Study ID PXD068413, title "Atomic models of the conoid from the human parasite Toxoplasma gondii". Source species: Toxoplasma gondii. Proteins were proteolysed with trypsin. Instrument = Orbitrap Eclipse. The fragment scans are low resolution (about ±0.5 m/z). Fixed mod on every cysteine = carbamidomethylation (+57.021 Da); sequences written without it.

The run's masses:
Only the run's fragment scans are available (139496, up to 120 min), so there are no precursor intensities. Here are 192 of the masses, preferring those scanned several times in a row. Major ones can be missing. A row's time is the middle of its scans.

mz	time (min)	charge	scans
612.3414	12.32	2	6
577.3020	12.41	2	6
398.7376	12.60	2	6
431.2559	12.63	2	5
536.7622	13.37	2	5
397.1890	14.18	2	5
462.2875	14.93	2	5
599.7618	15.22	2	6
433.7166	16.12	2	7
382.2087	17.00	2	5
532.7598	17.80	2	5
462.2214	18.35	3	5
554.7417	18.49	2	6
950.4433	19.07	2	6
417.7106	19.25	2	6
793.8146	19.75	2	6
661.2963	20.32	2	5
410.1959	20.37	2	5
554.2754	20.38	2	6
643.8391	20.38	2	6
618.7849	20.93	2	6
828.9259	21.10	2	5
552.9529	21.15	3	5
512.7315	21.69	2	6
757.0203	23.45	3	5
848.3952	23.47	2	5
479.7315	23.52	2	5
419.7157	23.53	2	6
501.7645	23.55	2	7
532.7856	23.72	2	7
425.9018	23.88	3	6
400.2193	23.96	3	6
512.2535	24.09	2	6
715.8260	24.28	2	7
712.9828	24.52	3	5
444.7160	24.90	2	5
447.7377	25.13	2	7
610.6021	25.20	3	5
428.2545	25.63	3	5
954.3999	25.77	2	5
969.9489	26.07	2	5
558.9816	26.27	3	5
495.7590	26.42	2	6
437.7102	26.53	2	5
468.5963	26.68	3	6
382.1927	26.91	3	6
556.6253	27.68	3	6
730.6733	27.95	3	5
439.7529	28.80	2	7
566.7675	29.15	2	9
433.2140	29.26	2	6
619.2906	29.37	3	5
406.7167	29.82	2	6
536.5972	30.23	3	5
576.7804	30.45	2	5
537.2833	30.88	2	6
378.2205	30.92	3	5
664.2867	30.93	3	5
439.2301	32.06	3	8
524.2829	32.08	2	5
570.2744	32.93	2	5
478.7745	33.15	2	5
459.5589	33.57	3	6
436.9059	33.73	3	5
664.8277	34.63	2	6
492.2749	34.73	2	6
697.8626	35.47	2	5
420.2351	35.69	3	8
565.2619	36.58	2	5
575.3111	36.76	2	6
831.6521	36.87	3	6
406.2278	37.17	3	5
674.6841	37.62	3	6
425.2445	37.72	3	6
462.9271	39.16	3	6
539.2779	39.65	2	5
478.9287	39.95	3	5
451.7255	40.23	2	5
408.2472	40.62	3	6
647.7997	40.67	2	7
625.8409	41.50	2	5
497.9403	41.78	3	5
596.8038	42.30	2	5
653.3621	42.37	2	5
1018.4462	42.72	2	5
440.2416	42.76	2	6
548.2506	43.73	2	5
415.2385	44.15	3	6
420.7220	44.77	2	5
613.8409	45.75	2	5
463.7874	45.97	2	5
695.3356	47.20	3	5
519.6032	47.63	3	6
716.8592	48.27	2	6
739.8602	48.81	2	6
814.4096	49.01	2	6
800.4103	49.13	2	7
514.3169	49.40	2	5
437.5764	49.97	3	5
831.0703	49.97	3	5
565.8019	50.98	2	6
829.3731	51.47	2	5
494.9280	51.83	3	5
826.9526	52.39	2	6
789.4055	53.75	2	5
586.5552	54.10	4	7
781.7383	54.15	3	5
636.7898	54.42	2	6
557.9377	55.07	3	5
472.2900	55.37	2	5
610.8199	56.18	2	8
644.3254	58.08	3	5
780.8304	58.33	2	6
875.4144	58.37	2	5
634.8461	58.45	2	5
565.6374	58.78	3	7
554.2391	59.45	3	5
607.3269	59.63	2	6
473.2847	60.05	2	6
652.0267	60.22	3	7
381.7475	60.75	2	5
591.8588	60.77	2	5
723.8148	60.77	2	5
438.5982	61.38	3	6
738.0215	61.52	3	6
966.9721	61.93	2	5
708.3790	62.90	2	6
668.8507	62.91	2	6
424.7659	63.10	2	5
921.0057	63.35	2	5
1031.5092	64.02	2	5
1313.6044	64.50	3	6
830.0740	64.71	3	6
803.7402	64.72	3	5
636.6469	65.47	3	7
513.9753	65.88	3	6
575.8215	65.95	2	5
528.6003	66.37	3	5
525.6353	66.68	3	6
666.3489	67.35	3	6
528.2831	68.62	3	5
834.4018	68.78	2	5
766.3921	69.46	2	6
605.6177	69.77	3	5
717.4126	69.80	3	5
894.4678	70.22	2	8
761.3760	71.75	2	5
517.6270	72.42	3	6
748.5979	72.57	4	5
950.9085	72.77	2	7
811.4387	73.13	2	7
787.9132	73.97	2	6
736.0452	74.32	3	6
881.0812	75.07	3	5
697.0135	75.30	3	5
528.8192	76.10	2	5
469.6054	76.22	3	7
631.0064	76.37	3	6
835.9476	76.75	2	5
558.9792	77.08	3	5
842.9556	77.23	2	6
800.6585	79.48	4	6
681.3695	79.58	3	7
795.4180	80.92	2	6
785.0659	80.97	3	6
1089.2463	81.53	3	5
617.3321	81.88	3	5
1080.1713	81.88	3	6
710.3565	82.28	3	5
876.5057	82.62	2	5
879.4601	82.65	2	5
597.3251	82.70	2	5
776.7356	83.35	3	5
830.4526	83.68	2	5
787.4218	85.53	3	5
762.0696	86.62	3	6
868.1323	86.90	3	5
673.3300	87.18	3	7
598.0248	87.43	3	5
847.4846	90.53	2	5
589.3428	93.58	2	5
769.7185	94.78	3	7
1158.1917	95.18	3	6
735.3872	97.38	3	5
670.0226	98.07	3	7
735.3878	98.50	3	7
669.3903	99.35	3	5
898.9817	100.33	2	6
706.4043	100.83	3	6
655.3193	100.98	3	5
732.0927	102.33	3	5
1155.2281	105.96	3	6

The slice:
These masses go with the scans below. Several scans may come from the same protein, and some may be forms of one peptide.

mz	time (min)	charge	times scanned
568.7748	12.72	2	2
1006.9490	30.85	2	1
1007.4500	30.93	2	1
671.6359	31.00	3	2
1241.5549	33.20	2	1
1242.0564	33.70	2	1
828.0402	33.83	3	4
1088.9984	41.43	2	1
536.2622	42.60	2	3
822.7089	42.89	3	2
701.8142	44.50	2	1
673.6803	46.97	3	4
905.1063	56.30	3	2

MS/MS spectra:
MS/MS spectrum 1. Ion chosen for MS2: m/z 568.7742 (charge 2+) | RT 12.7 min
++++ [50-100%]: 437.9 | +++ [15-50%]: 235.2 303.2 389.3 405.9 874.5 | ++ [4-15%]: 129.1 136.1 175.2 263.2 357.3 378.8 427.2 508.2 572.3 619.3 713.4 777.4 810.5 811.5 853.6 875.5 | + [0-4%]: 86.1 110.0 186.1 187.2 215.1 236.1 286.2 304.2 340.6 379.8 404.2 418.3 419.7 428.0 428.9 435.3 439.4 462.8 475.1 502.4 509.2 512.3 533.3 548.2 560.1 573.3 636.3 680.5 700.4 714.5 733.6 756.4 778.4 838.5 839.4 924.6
Fragment assignments: 175.2 -> y1 +R, 303.2 -> y2 +K, 418.3 -> y3 +D, 777.4 -> y6 +PM[Oxidation]D, 389.3 -> y6++, 874.5 -> y7 +P, 437.9 -> y7++, 263.2 -> b2 +YV, 235.2 -> a2, 778.4 -> y6 M+1, 875.5 -> y7 M+1
Plausible peptides:
#1 YVPPM[Oxidation]DDKR | 0.99

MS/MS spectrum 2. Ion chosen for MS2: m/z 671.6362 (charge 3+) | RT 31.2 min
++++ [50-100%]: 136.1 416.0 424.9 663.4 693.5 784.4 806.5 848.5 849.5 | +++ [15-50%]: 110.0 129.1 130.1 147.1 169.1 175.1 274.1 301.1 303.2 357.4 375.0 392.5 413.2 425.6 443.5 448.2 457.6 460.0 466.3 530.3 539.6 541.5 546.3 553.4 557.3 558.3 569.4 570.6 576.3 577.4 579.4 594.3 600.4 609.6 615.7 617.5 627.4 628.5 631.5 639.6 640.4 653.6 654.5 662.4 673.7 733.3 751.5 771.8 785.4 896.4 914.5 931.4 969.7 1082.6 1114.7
Fragment assignments: 175.1 -> y1 +R, 303.2 -> y2 +Q, 579.4 -> y4 +M[Oxidation]E, 751.5 -> y6 +AT, 848.5 -> y7 +P, 424.9 -> y7++, 1082.6 -> y9 +YA, 443.5 -> b4, 931.4 -> b8, 466.3 -> b8++, 662.4 -> y5-H2O, 663.4 -> b6-H2O or y5-NH3, 110.0 -> imm. H, 136.1 -> imm. Y, 849.5 -> y7 M+1
Plausible peptides:
#1 QWAGHTSYYAPATM[Oxidation]EQR | 0.99

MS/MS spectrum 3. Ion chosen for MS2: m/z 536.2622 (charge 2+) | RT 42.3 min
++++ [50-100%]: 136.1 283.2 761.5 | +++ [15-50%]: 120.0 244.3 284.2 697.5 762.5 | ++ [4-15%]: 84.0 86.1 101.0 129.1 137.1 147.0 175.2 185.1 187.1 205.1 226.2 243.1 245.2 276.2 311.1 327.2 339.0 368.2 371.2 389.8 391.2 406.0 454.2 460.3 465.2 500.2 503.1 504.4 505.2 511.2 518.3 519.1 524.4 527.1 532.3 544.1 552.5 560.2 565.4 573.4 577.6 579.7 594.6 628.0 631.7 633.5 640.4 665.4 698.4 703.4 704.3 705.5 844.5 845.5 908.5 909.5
Fragment assignments: 147.0 -> y1 +K, 244.3 -> y2 +P, 391.2 -> y3 +M[Oxidation], 504.4 -> y4 +L, 633.5 -> y5 +E, 761.5 -> y7 +GA, 908.5 -> y8 +F, 311.1 -> b2 +YF, 368.2 -> b3 +G, 129.1 -> y1-H2O, 226.2 -> y2-H2O, 283.2 -> a2, 86.1 -> imm. L/I, 120.0 -> imm. F, 762.5 -> y7 M+1, 909.5 -> y8 M+1
Plausible peptides:
#1 YFGAELM[Oxidation]PK | 0.99

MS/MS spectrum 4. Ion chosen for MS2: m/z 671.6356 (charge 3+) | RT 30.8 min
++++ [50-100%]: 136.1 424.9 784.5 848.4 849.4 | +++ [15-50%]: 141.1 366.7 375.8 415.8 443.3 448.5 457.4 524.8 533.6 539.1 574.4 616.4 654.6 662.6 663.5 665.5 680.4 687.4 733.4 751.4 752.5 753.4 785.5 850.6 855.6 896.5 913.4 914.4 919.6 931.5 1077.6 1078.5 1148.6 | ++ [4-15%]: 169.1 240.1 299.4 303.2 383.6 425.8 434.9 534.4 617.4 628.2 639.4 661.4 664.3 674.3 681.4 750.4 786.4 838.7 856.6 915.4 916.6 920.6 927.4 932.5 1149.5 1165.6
The same precursor as scan 2 and at about the same time. Shared peaks include scan 2's b4, b8, y2, y6, y7 and y7++.
Fragment assignments: 303.2 -> y2 +QR, 680.4 -> y5 +TM[Oxidation]E, 751.4 -> y6 +A, 848.4 -> y7 +P, 424.9 -> y7++, 919.6 -> y8 +A, 443.3 -> b4, 931.5 -> b8, 1165.6 -> b10 +YA, 733.4 -> y6-H2O, 750.4 -> b7-H2O, 457.4 -> b8-H2O++, 574.4 -> b10-H2O++, 136.1 -> imm. Y, 752.5 -> y6 M+1, 849.4 -> y7 M+1, 920.6 -> y8 M+1, 932.5 -> b8 M+1
Plausible peptides:
#1 QWAGHTSYYAPATM[Oxidation]EQR | 0.99

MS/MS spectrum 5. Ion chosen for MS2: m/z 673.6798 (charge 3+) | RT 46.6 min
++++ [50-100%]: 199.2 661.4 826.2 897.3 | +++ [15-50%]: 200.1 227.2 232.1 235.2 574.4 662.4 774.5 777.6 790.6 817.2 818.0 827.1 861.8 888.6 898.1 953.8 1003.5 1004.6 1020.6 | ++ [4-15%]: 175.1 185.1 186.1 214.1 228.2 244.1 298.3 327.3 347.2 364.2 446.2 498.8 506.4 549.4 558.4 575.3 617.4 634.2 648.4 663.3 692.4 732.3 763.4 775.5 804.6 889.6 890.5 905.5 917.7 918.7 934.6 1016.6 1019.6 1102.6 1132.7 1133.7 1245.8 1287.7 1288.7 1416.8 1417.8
Fragment assignments: 175.1 -> y1 +R, 232.1 -> y2 +G, 347.2 -> y3 +D, 446.2 -> y4 +V, 574.4 -> y5 +Q, 661.4 -> y6 +S, 774.5 -> y7 +L, 888.6 -> y8 +N, 1003.5 -> y9 +N[Deamidated], 1102.6 -> y10 +V, 1287.7 -> y12 +GQ, 1416.8 -> y13 +E, 777.6 -> y14++ +H, 826.2 -> y15++ +P, 861.8 -> y16++ +A, 897.3 -> y17++ +A, 953.8 -> y18++ +I, 227.2 -> b2 +LI, 298.3 -> b3 +A, 732.3 -> b7, 917.7 -> b9 +GQ, 1016.6 -> b10 +V, 1245.8 -> b12 +N[Deamidated]N, 214.1 -> y2-H2O, 199.2 -> a2, 662.4 -> y6 M+1, 775.5 -> y7 M+1, 889.6 -> y8 M+1, 1004.6 -> y9 M+1, 1288.7 -> y12 M+1, 1417.8 -> y13 M+1
Plausible peptides:
#1 LIAAPHEGQVN[Deamidated]NLSQVDGR | 0.50
#2 LIAAPHEGQVNN[Deamidated]LSQVDGR | 0.45

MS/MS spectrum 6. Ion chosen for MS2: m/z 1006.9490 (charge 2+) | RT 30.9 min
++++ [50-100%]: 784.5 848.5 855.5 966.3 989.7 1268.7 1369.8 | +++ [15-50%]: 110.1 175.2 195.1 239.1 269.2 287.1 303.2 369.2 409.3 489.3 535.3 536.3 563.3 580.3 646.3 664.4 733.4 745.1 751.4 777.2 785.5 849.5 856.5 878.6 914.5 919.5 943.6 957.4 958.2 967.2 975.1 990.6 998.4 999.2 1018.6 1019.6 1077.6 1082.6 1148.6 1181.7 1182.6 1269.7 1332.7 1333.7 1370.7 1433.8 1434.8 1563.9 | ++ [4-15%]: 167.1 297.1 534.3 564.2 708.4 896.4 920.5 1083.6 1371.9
Same neutral mass as scan 4, at another charge and at about the same time. Shared peaks include scan 4's y2, y7 and y8.
Fragment assignments: 175.2 -> y1 +R, 303.2 -> y2 +Q, 848.5 -> y7, 919.5 -> y8 +A, 1082.6 -> y9 +Y, 1332.7 -> y11 +SY, 1433.8 -> y12 +T, 580.3 -> b5, 733.4 -> y6-H2O, 297.1 -> b2-H2O, 369.2 -> b3-NH3, 563.3 -> b5-NH3, 664.4 -> b6-NH3, 914.5 -> b8-NH3, 1077.6 -> b9-NH3, 1148.6 -> b10-NH3, 287.1 -> a2, 751.4 -> y6 or b7-NH3, 998.4 -> prec-H2O++, 110.1 -> imm. H, 564.2 -> b5-NH3 M+1, 849.5 -> y7 M+1, 920.5 -> y8 M+1, 1083.6 -> y9 M+1
Plausible peptides:
#1 QWAGHTSYYAPATM[Oxidation]EQR | 0.99

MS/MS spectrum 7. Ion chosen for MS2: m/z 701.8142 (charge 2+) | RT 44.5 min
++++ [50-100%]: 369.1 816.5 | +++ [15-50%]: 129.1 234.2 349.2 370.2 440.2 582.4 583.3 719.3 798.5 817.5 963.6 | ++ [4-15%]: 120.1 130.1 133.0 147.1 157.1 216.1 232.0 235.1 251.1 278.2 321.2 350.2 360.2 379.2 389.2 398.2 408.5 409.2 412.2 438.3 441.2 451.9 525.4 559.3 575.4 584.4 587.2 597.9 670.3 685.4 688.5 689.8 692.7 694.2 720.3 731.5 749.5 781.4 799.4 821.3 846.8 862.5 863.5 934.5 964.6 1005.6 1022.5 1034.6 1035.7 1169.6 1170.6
Fragment assignments: 147.1 -> y1 +K, 234.2 -> y2 +S, 438.3 -> y4 +GF, 525.4 -> y5 +S, 582.4 -> y6 +G, 719.3 -> y7 +H, 360.2 -> y7++, 816.5 -> y8 +P, 963.6 -> y9 +F, 1034.6 -> y10 +A, 597.9 -> y11++ +C, 369.1 -> b3 +[Gln->pyro-Glu]-QPC, 440.2 -> b4 +A, 587.2 -> b5 +F, 821.3 -> b7 +PH, 1022.5 -> b10 +GSG, 1169.6 -> b11 +F, 129.1 -> y1-H2O, 216.1 -> y2-H2O, 798.5 -> y8-H2O, 1005.6 -> b10-NH3, 412.2 -> a4, 559.3 -> a5, 120.1 -> imm. F, 370.2 -> b3 M+1, 441.2 -> b4 M+1, 720.3 -> y7 M+1, 817.5 -> y8 M+1, 964.6 -> y9 M+1, 1035.7 -> y10 M+1, 1170.6 -> b11 M+1
Plausible peptides:
#1 [Gln->pyro-Glu]-QPCAFPHGSGFSK | 0.99

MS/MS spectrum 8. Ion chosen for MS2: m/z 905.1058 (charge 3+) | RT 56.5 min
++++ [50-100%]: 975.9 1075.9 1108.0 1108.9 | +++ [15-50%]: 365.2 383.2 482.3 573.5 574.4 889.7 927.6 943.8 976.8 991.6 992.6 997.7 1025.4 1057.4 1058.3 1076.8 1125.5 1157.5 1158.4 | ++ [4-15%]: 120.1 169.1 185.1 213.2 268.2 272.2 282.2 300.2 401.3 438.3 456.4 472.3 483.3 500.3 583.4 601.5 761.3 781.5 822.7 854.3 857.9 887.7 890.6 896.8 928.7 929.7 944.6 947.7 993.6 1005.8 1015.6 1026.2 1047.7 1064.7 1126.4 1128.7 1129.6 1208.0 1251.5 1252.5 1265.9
Fragment assignments: 781.5 -> y7, 991.6 -> y9 +PL, 1128.7 -> y10 +H, 1265.9 -> y11 +H, 761.3 -> y14++ +GVV, 854.3 -> y16++ +SV, 889.7 -> y17++ +A, 975.9 -> y19++ +GD, 1057.4 -> y20++ +Y, 1108.0 -> y21++ +T, 1157.5 -> y22++ +V, 1208.0 -> y23++ +T, 1251.5 -> y24++ +S, 213.2 -> b2 +DP, 300.2 -> b3 +S, 401.3 -> b4 +T, 500.3 -> b5 +V, 1015.6 -> b20++, 282.2 -> b3-H2O, 383.2 -> b4-H2O, 482.3 -> b5-H2O, 185.1 -> a2, 601.5 -> b6 or b18-H2O+++, 483.3 -> b5-H2O M+1, 992.6 -> y9 M+1, 1129.6 -> y10 M+1
Plausible peptides:
#1 DPSTVTYGDASVGVVHHPLPAAGM[Oxidation]YR | 0.99

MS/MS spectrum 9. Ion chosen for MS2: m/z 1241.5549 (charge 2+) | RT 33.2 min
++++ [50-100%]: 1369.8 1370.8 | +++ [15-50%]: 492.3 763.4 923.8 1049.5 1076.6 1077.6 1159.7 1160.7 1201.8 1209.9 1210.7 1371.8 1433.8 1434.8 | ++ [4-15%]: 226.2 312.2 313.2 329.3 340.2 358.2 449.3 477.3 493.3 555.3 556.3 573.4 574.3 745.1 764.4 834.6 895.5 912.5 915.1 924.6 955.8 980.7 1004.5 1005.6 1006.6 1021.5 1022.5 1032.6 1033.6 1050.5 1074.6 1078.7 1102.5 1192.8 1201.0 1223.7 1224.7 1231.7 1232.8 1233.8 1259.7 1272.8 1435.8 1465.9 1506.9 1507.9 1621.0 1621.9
Fragment assignments: 329.3 -> y3 +GPR, 492.3 -> y4 +Y, 763.4 -> y7 +AAE, 1076.6 -> y10 +PSE, 1223.7 -> y11 +M[Oxidation], 1433.8 -> y13 +PI, 955.8 -> y17++, 573.4 -> b6, 912.5 -> b9 +PQN, 1049.5 -> b10 +H, 1259.7 -> b12 +PI, 555.3 -> b6-H2O, 556.3 -> b6-NH3, 895.5 -> b9-NH3, 1032.6 -> b10-NH3, 1021.5 -> a10, 1231.7 -> a12, 312.2 -> b4-H2O or y3-NH3, 493.3 -> y4 M+1, 764.4 -> y7 M+1, 1033.6 -> b10-NH3 M+1, 1050.5 -> b10 M+1, 1077.6 -> y10 M+1, 1434.8 -> y13 M+1
Plausible peptides:
#1 SQGGENPQNHPIM[Oxidation]PSEAAEYGPR | 0.90

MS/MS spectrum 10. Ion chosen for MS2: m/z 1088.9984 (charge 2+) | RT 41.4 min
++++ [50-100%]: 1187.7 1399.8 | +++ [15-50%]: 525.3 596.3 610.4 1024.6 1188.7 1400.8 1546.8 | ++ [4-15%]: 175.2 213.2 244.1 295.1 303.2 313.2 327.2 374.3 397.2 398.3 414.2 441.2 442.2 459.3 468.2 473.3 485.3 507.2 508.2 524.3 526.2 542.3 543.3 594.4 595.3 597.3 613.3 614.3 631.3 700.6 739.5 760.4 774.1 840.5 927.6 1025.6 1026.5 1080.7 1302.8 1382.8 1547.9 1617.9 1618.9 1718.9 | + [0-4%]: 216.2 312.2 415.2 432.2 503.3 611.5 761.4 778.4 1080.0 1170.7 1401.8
Fragment assignments: 175.2 -> y1 +R, 303.2 -> y2 +Q, 374.3 -> y3 +A, 473.3 -> y4 +V, 610.4 -> y5 +H, 739.5 -> y6 +E, 840.5 -> y7 +T, 927.6 -> y8 +S, 1024.6 -> y9 +P, 1187.7 -> y10 +Y, 594.4 -> y10++, 1302.8 -> y11 +D, 1399.8 -> y12 +P, 700.6 -> y12++, 1546.8 -> y13 +F, 774.1 -> y13++, 1617.9 -> y14 +A, 1718.9 -> y15 +T, 216.2 -> b2 +QS, 459.3 -> b4 +NE, 631.3 -> b6 +TA, 778.4 -> b7 +F, 1170.7 -> y10-NH3, 1382.8 -> y12-NH3, 312.2 -> b3-H2O, 313.2 -> b3-NH3, 441.2 -> b4-H2O, 442.2 -> b4-NH3, 542.3 -> b5-H2O, 543.3 -> b5-NH3, 613.3 -> b6-H2O, 760.4 -> b7-H2O, 611.5 -> y5 M+1, 1025.6 -> y9 M+1, 1188.7 -> y10 M+1, 1400.8 -> y12 M+1, 1547.9 -> y13 M+1, 1618.9 -> y14 M+1
Plausible peptides:
#1 QSNETAFPDYPSTEHVAQR | 0.99

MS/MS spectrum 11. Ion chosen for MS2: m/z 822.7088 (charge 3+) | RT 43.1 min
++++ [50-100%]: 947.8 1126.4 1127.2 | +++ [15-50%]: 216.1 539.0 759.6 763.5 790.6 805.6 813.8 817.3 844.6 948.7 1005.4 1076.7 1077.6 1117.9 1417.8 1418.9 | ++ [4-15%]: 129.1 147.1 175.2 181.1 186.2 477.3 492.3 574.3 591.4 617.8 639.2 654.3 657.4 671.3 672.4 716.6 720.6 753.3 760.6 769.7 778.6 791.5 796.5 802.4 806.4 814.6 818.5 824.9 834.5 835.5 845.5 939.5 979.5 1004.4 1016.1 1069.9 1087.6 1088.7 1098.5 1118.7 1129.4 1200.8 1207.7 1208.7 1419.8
Compared with scan 9, the neutral mass is about 15.99 Da lighter. Recurring here: that scan's y4, y7 and y10. Moved by the same mass, divided by the ion's charge: that scan's y11 to 1207.7, y13 to 1417.8, y17++ to 947.8.
Fragment assignments: 175.2 -> y1 +R, 492.3 -> y4 +YGP, 763.5 -> y7 +AAE, 979.5 -> y9 +SE, 1076.7 -> y10 +P, 539.0 -> y10++, 1207.7 -> y11 +M, 1417.8 -> y13 +PI, 947.8 -> y17++, 1126.4 -> y21++, 216.1 -> b2 +SQ, 1069.9 -> b20++, 1098.5 -> b21++ +G, 1077.6 -> y10 M+1, 1418.9 -> y13 M+1
Plausible peptides:
#1 SQGGENPQNHPIMPSEAAEYGPR | 0.99

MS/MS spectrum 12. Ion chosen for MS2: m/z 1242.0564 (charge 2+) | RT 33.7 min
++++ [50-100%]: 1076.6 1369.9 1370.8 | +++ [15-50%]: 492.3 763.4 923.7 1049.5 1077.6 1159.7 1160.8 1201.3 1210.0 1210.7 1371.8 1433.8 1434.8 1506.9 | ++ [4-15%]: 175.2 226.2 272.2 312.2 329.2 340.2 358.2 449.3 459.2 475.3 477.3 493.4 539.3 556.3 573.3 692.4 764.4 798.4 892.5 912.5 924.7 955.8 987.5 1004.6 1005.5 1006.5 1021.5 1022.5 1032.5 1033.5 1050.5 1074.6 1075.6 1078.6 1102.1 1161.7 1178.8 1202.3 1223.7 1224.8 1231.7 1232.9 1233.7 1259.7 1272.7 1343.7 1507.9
Fragment assignments: 175.2 -> y1 +R, 272.2 -> y2 +P, 329.2 -> y3 +G, 492.3 -> y4 +Y, 692.4 -> y6 +AE, 763.4 -> y7 +A, 892.5 -> y8 +E, 1076.6 -> y10 +PS, 1223.7 -> y11 +M[Oxidation], 1433.8 -> y13 +PI, 955.8 -> y17++, 459.2 -> b5, 573.3 -> b6 +N, 798.4 -> b8 +PQ, 912.5 -> b9 +N, 1049.5 -> b10 +H, 1259.7 -> b12 +PI, 475.3 -> y4-NH3, 556.3 -> b6-NH3, 1032.5 -> b10-NH3, 1021.5 -> a10, 1231.7 -> a12, 312.2 -> b4-H2O or y3-NH3, 493.4 -> y4 M+1, 764.4 -> y7 M+1, 1033.5 -> b10-NH3 M+1, 1050.5 -> b10 M+1, 1077.6 -> y10 M+1, 1434.8 -> y13 M+1
Plausible peptides:
#1 SQGGENPQNHPIM[Oxidation]PSEAAEYGPR as its M+1 isotope | 0.98

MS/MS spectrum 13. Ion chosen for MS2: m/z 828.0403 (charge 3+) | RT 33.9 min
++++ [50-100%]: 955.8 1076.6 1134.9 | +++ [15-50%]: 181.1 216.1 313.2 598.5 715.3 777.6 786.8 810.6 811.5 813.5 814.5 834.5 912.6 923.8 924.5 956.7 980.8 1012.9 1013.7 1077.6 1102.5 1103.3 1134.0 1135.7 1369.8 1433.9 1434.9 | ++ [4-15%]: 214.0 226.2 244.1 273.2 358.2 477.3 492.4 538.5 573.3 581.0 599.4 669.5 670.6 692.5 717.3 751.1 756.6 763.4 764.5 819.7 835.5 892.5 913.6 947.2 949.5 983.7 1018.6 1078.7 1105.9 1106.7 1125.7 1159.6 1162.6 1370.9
The same neutral mass as scan 9, at another charge. Recurring here: that scan's b6, b9, y4, y7, y10, y13 and y17++.
Fragment assignments: 492.4 -> y4, 692.5 -> y6 +AE, 763.4 -> y7 +A, 892.5 -> y8 +E, 1076.6 -> y10 +PS, 1433.9 -> y13 +PIM[Oxidation], 955.8 -> y17++, 1012.9 -> y18++ +N, 1134.0 -> y21++ +GGE, 756.6 -> y21+++, 216.1 -> b2 +SQ, 273.2 -> b3 +G, 573.3 -> b6 +GEN, 912.6 -> b9 +PQN, 313.2 -> b4-NH3, 1105.9 -> y20++ or b21++, 913.6 -> b9 M+1, 1434.9 -> y13 M+1
Plausible peptides:
#1 SQGGENPQNHPIM[Oxidation]PSEAAEYGPR | 0.99

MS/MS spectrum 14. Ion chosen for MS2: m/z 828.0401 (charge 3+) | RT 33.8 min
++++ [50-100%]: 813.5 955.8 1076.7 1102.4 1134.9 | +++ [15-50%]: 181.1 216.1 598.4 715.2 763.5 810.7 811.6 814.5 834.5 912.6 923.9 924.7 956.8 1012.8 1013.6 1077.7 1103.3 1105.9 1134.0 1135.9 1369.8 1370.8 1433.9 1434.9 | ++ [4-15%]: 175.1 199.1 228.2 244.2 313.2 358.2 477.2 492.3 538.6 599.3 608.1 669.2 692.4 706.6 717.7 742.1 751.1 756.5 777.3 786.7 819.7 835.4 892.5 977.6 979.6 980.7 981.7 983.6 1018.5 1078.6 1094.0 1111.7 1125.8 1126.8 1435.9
The same precursor as scan 13 and at about the same time. The peaks in common include scan 13's y6, y7, y8, y10, y13, y17++, y18++ and y21++.
Fragment assignments: 175.1 -> y1 +R, 492.3 -> y4 +YGP, 692.4 -> y6 +AE, 763.5 -> y7 +A, 892.5 -> y8 +E, 979.6 -> y9 +S, 1076.7 -> y10 +P, 669.2 -> y12++ +IM[Oxidation], 1433.9 -> y13 +P, 717.7 -> y13++, 955.8 -> y17++, 1012.8 -> y18++ +N, 1105.9 -> y20++ +GE, 1134.0 -> y21++ +G, 216.1 -> b2 +SQ, 912.6 -> b9, 313.2 -> b4-NH3, 1434.9 -> y13 M+1
Plausible peptides:
#1 SQGGENPQNHPIM[Oxidation]PSEAAEYGPR | 0.99

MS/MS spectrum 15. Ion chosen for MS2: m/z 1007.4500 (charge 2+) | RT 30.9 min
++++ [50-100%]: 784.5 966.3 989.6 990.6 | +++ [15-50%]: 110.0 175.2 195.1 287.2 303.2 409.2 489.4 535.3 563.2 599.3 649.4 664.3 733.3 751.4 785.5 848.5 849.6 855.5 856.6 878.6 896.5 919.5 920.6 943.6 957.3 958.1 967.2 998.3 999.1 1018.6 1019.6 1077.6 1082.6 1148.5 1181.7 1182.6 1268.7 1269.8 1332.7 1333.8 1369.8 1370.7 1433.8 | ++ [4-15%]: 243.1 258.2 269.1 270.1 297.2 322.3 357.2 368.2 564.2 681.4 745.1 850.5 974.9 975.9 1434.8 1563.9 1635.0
Fragment assignments: 175.2 -> y1 +R, 303.2 -> y2 +Q, 848.5 -> y7, 919.5 -> y8 +A, 1082.6 -> y9 +Y, 1332.7 -> y11 +SY, 1433.8 -> y12 +T, 681.4 -> b6, 733.3 -> y6-H2O, 297.2 -> b2-H2O, 368.2 -> b3-H2O, 563.2 -> b5-NH3, 664.3 -> b6-NH3, 1077.6 -> b9-NH3, 1148.5 -> b10-NH3, 287.2 -> a2, 751.4 -> y6 or b7-NH3, 998.3 -> prec-H2O++, 110.0 -> imm. H, 564.2 -> b5-NH3 M+1, 849.6 -> y7 M+1, 920.6 -> y8 M+1
Plausible peptides:
#1 QWAGHTSYYAPATM[Oxidation]EQR as its M+1 isotope | 0.99

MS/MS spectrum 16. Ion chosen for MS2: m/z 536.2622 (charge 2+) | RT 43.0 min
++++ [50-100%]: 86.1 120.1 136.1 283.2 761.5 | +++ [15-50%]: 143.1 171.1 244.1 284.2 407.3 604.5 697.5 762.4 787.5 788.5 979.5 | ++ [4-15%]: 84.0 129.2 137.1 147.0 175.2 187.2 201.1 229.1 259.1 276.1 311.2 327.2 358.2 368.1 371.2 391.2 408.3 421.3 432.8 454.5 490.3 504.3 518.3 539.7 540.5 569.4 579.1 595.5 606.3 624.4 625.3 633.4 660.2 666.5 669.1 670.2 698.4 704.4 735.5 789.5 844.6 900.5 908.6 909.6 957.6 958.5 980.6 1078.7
Same precursor as scan 3. The peaks in common include that scan's b3, y1, y2, y3, y4, y5, y7 and y8.
Fragment assignments: 147.0 -> y1 +K, 244.1 -> y2 +P, 391.2 -> y3 +M[Oxidation], 504.3 -> y4 +L, 633.4 -> y5 +E, 704.4 -> y6 +A, 761.5 -> y7 +G, 908.6 -> y8 +F, 311.2 -> b2 +YF, 368.1 -> b3 +G, 129.2 -> y1-H2O, 421.3 -> b4-H2O, 283.2 -> a2, 86.1 -> imm. L/I, 120.1 -> imm. F, 762.4 -> y7 M+1, 909.6 -> y8 M+1
Plausible peptides:
#1 YFGAELM[Oxidation]PK | 0.99

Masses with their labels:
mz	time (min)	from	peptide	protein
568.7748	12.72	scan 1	YVPPM[Oxidation]DDKR	Uncharacterized protein (S8EZW4)
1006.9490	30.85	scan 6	QWAGHTSYYAPATM[Oxidation]EQR	Uncharacterized protein (S8EZW4)
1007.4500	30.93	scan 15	QWAGHTSYYAPATM[Oxidation]EQR as its M+1 isotope	Uncharacterized protein (S8EZW4)
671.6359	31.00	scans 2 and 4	QWAGHTSYYAPATM[Oxidation]EQR	Uncharacterized protein (S8EZW4)
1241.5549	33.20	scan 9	SQGGENPQNHPIM[Oxidation]PSEAAEYGPR	Uncharacterized protein (S8EZW4)
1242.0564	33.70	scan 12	SQGGENPQNHPIM[Oxidation]PSEAAEYGPR as its M+1 isotope	Uncharacterized protein (S8EZW4)
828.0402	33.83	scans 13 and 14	SQGGENPQNHPIM[Oxidation]PSEAAEYGPR	Uncharacterized protein (S8EZW4)
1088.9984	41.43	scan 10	QSNETAFPDYPSTEHVAQR	Uncharacterized protein (S8EZW4)
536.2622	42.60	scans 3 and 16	YFGAELM[Oxidation]PK	Uncharacterized protein (S8EZW4)
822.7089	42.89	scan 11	SQGGENPQNHPIMPSEAAEYGPR	Uncharacterized protein (S8EZW4)
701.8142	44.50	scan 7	[Gln->pyro-Glu]-QPCAFPHGSGFSK	Uncharacterized protein (S8EZW4)
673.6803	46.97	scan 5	LIAAPHEGQVN[Deamidated]NLSQVDGR (site uncertain)	Uncharacterized protein (S8EZW4)
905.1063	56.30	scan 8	DPSTVTYGDASVGVVHHPLPAAGM[Oxidation]YR	Uncharacterized protein (S8EZW4)

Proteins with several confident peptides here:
- Scans 1, 2, 3, 4, 5, 6, 7, 8, 9, 10, 11, 12, 13, 14, 15 and 16: 8 peptides of Uncharacterized protein (TGME49_235380, S8EZW4). These scans cover residues 23-106, 113-144 and 151-169 of its 583 residues.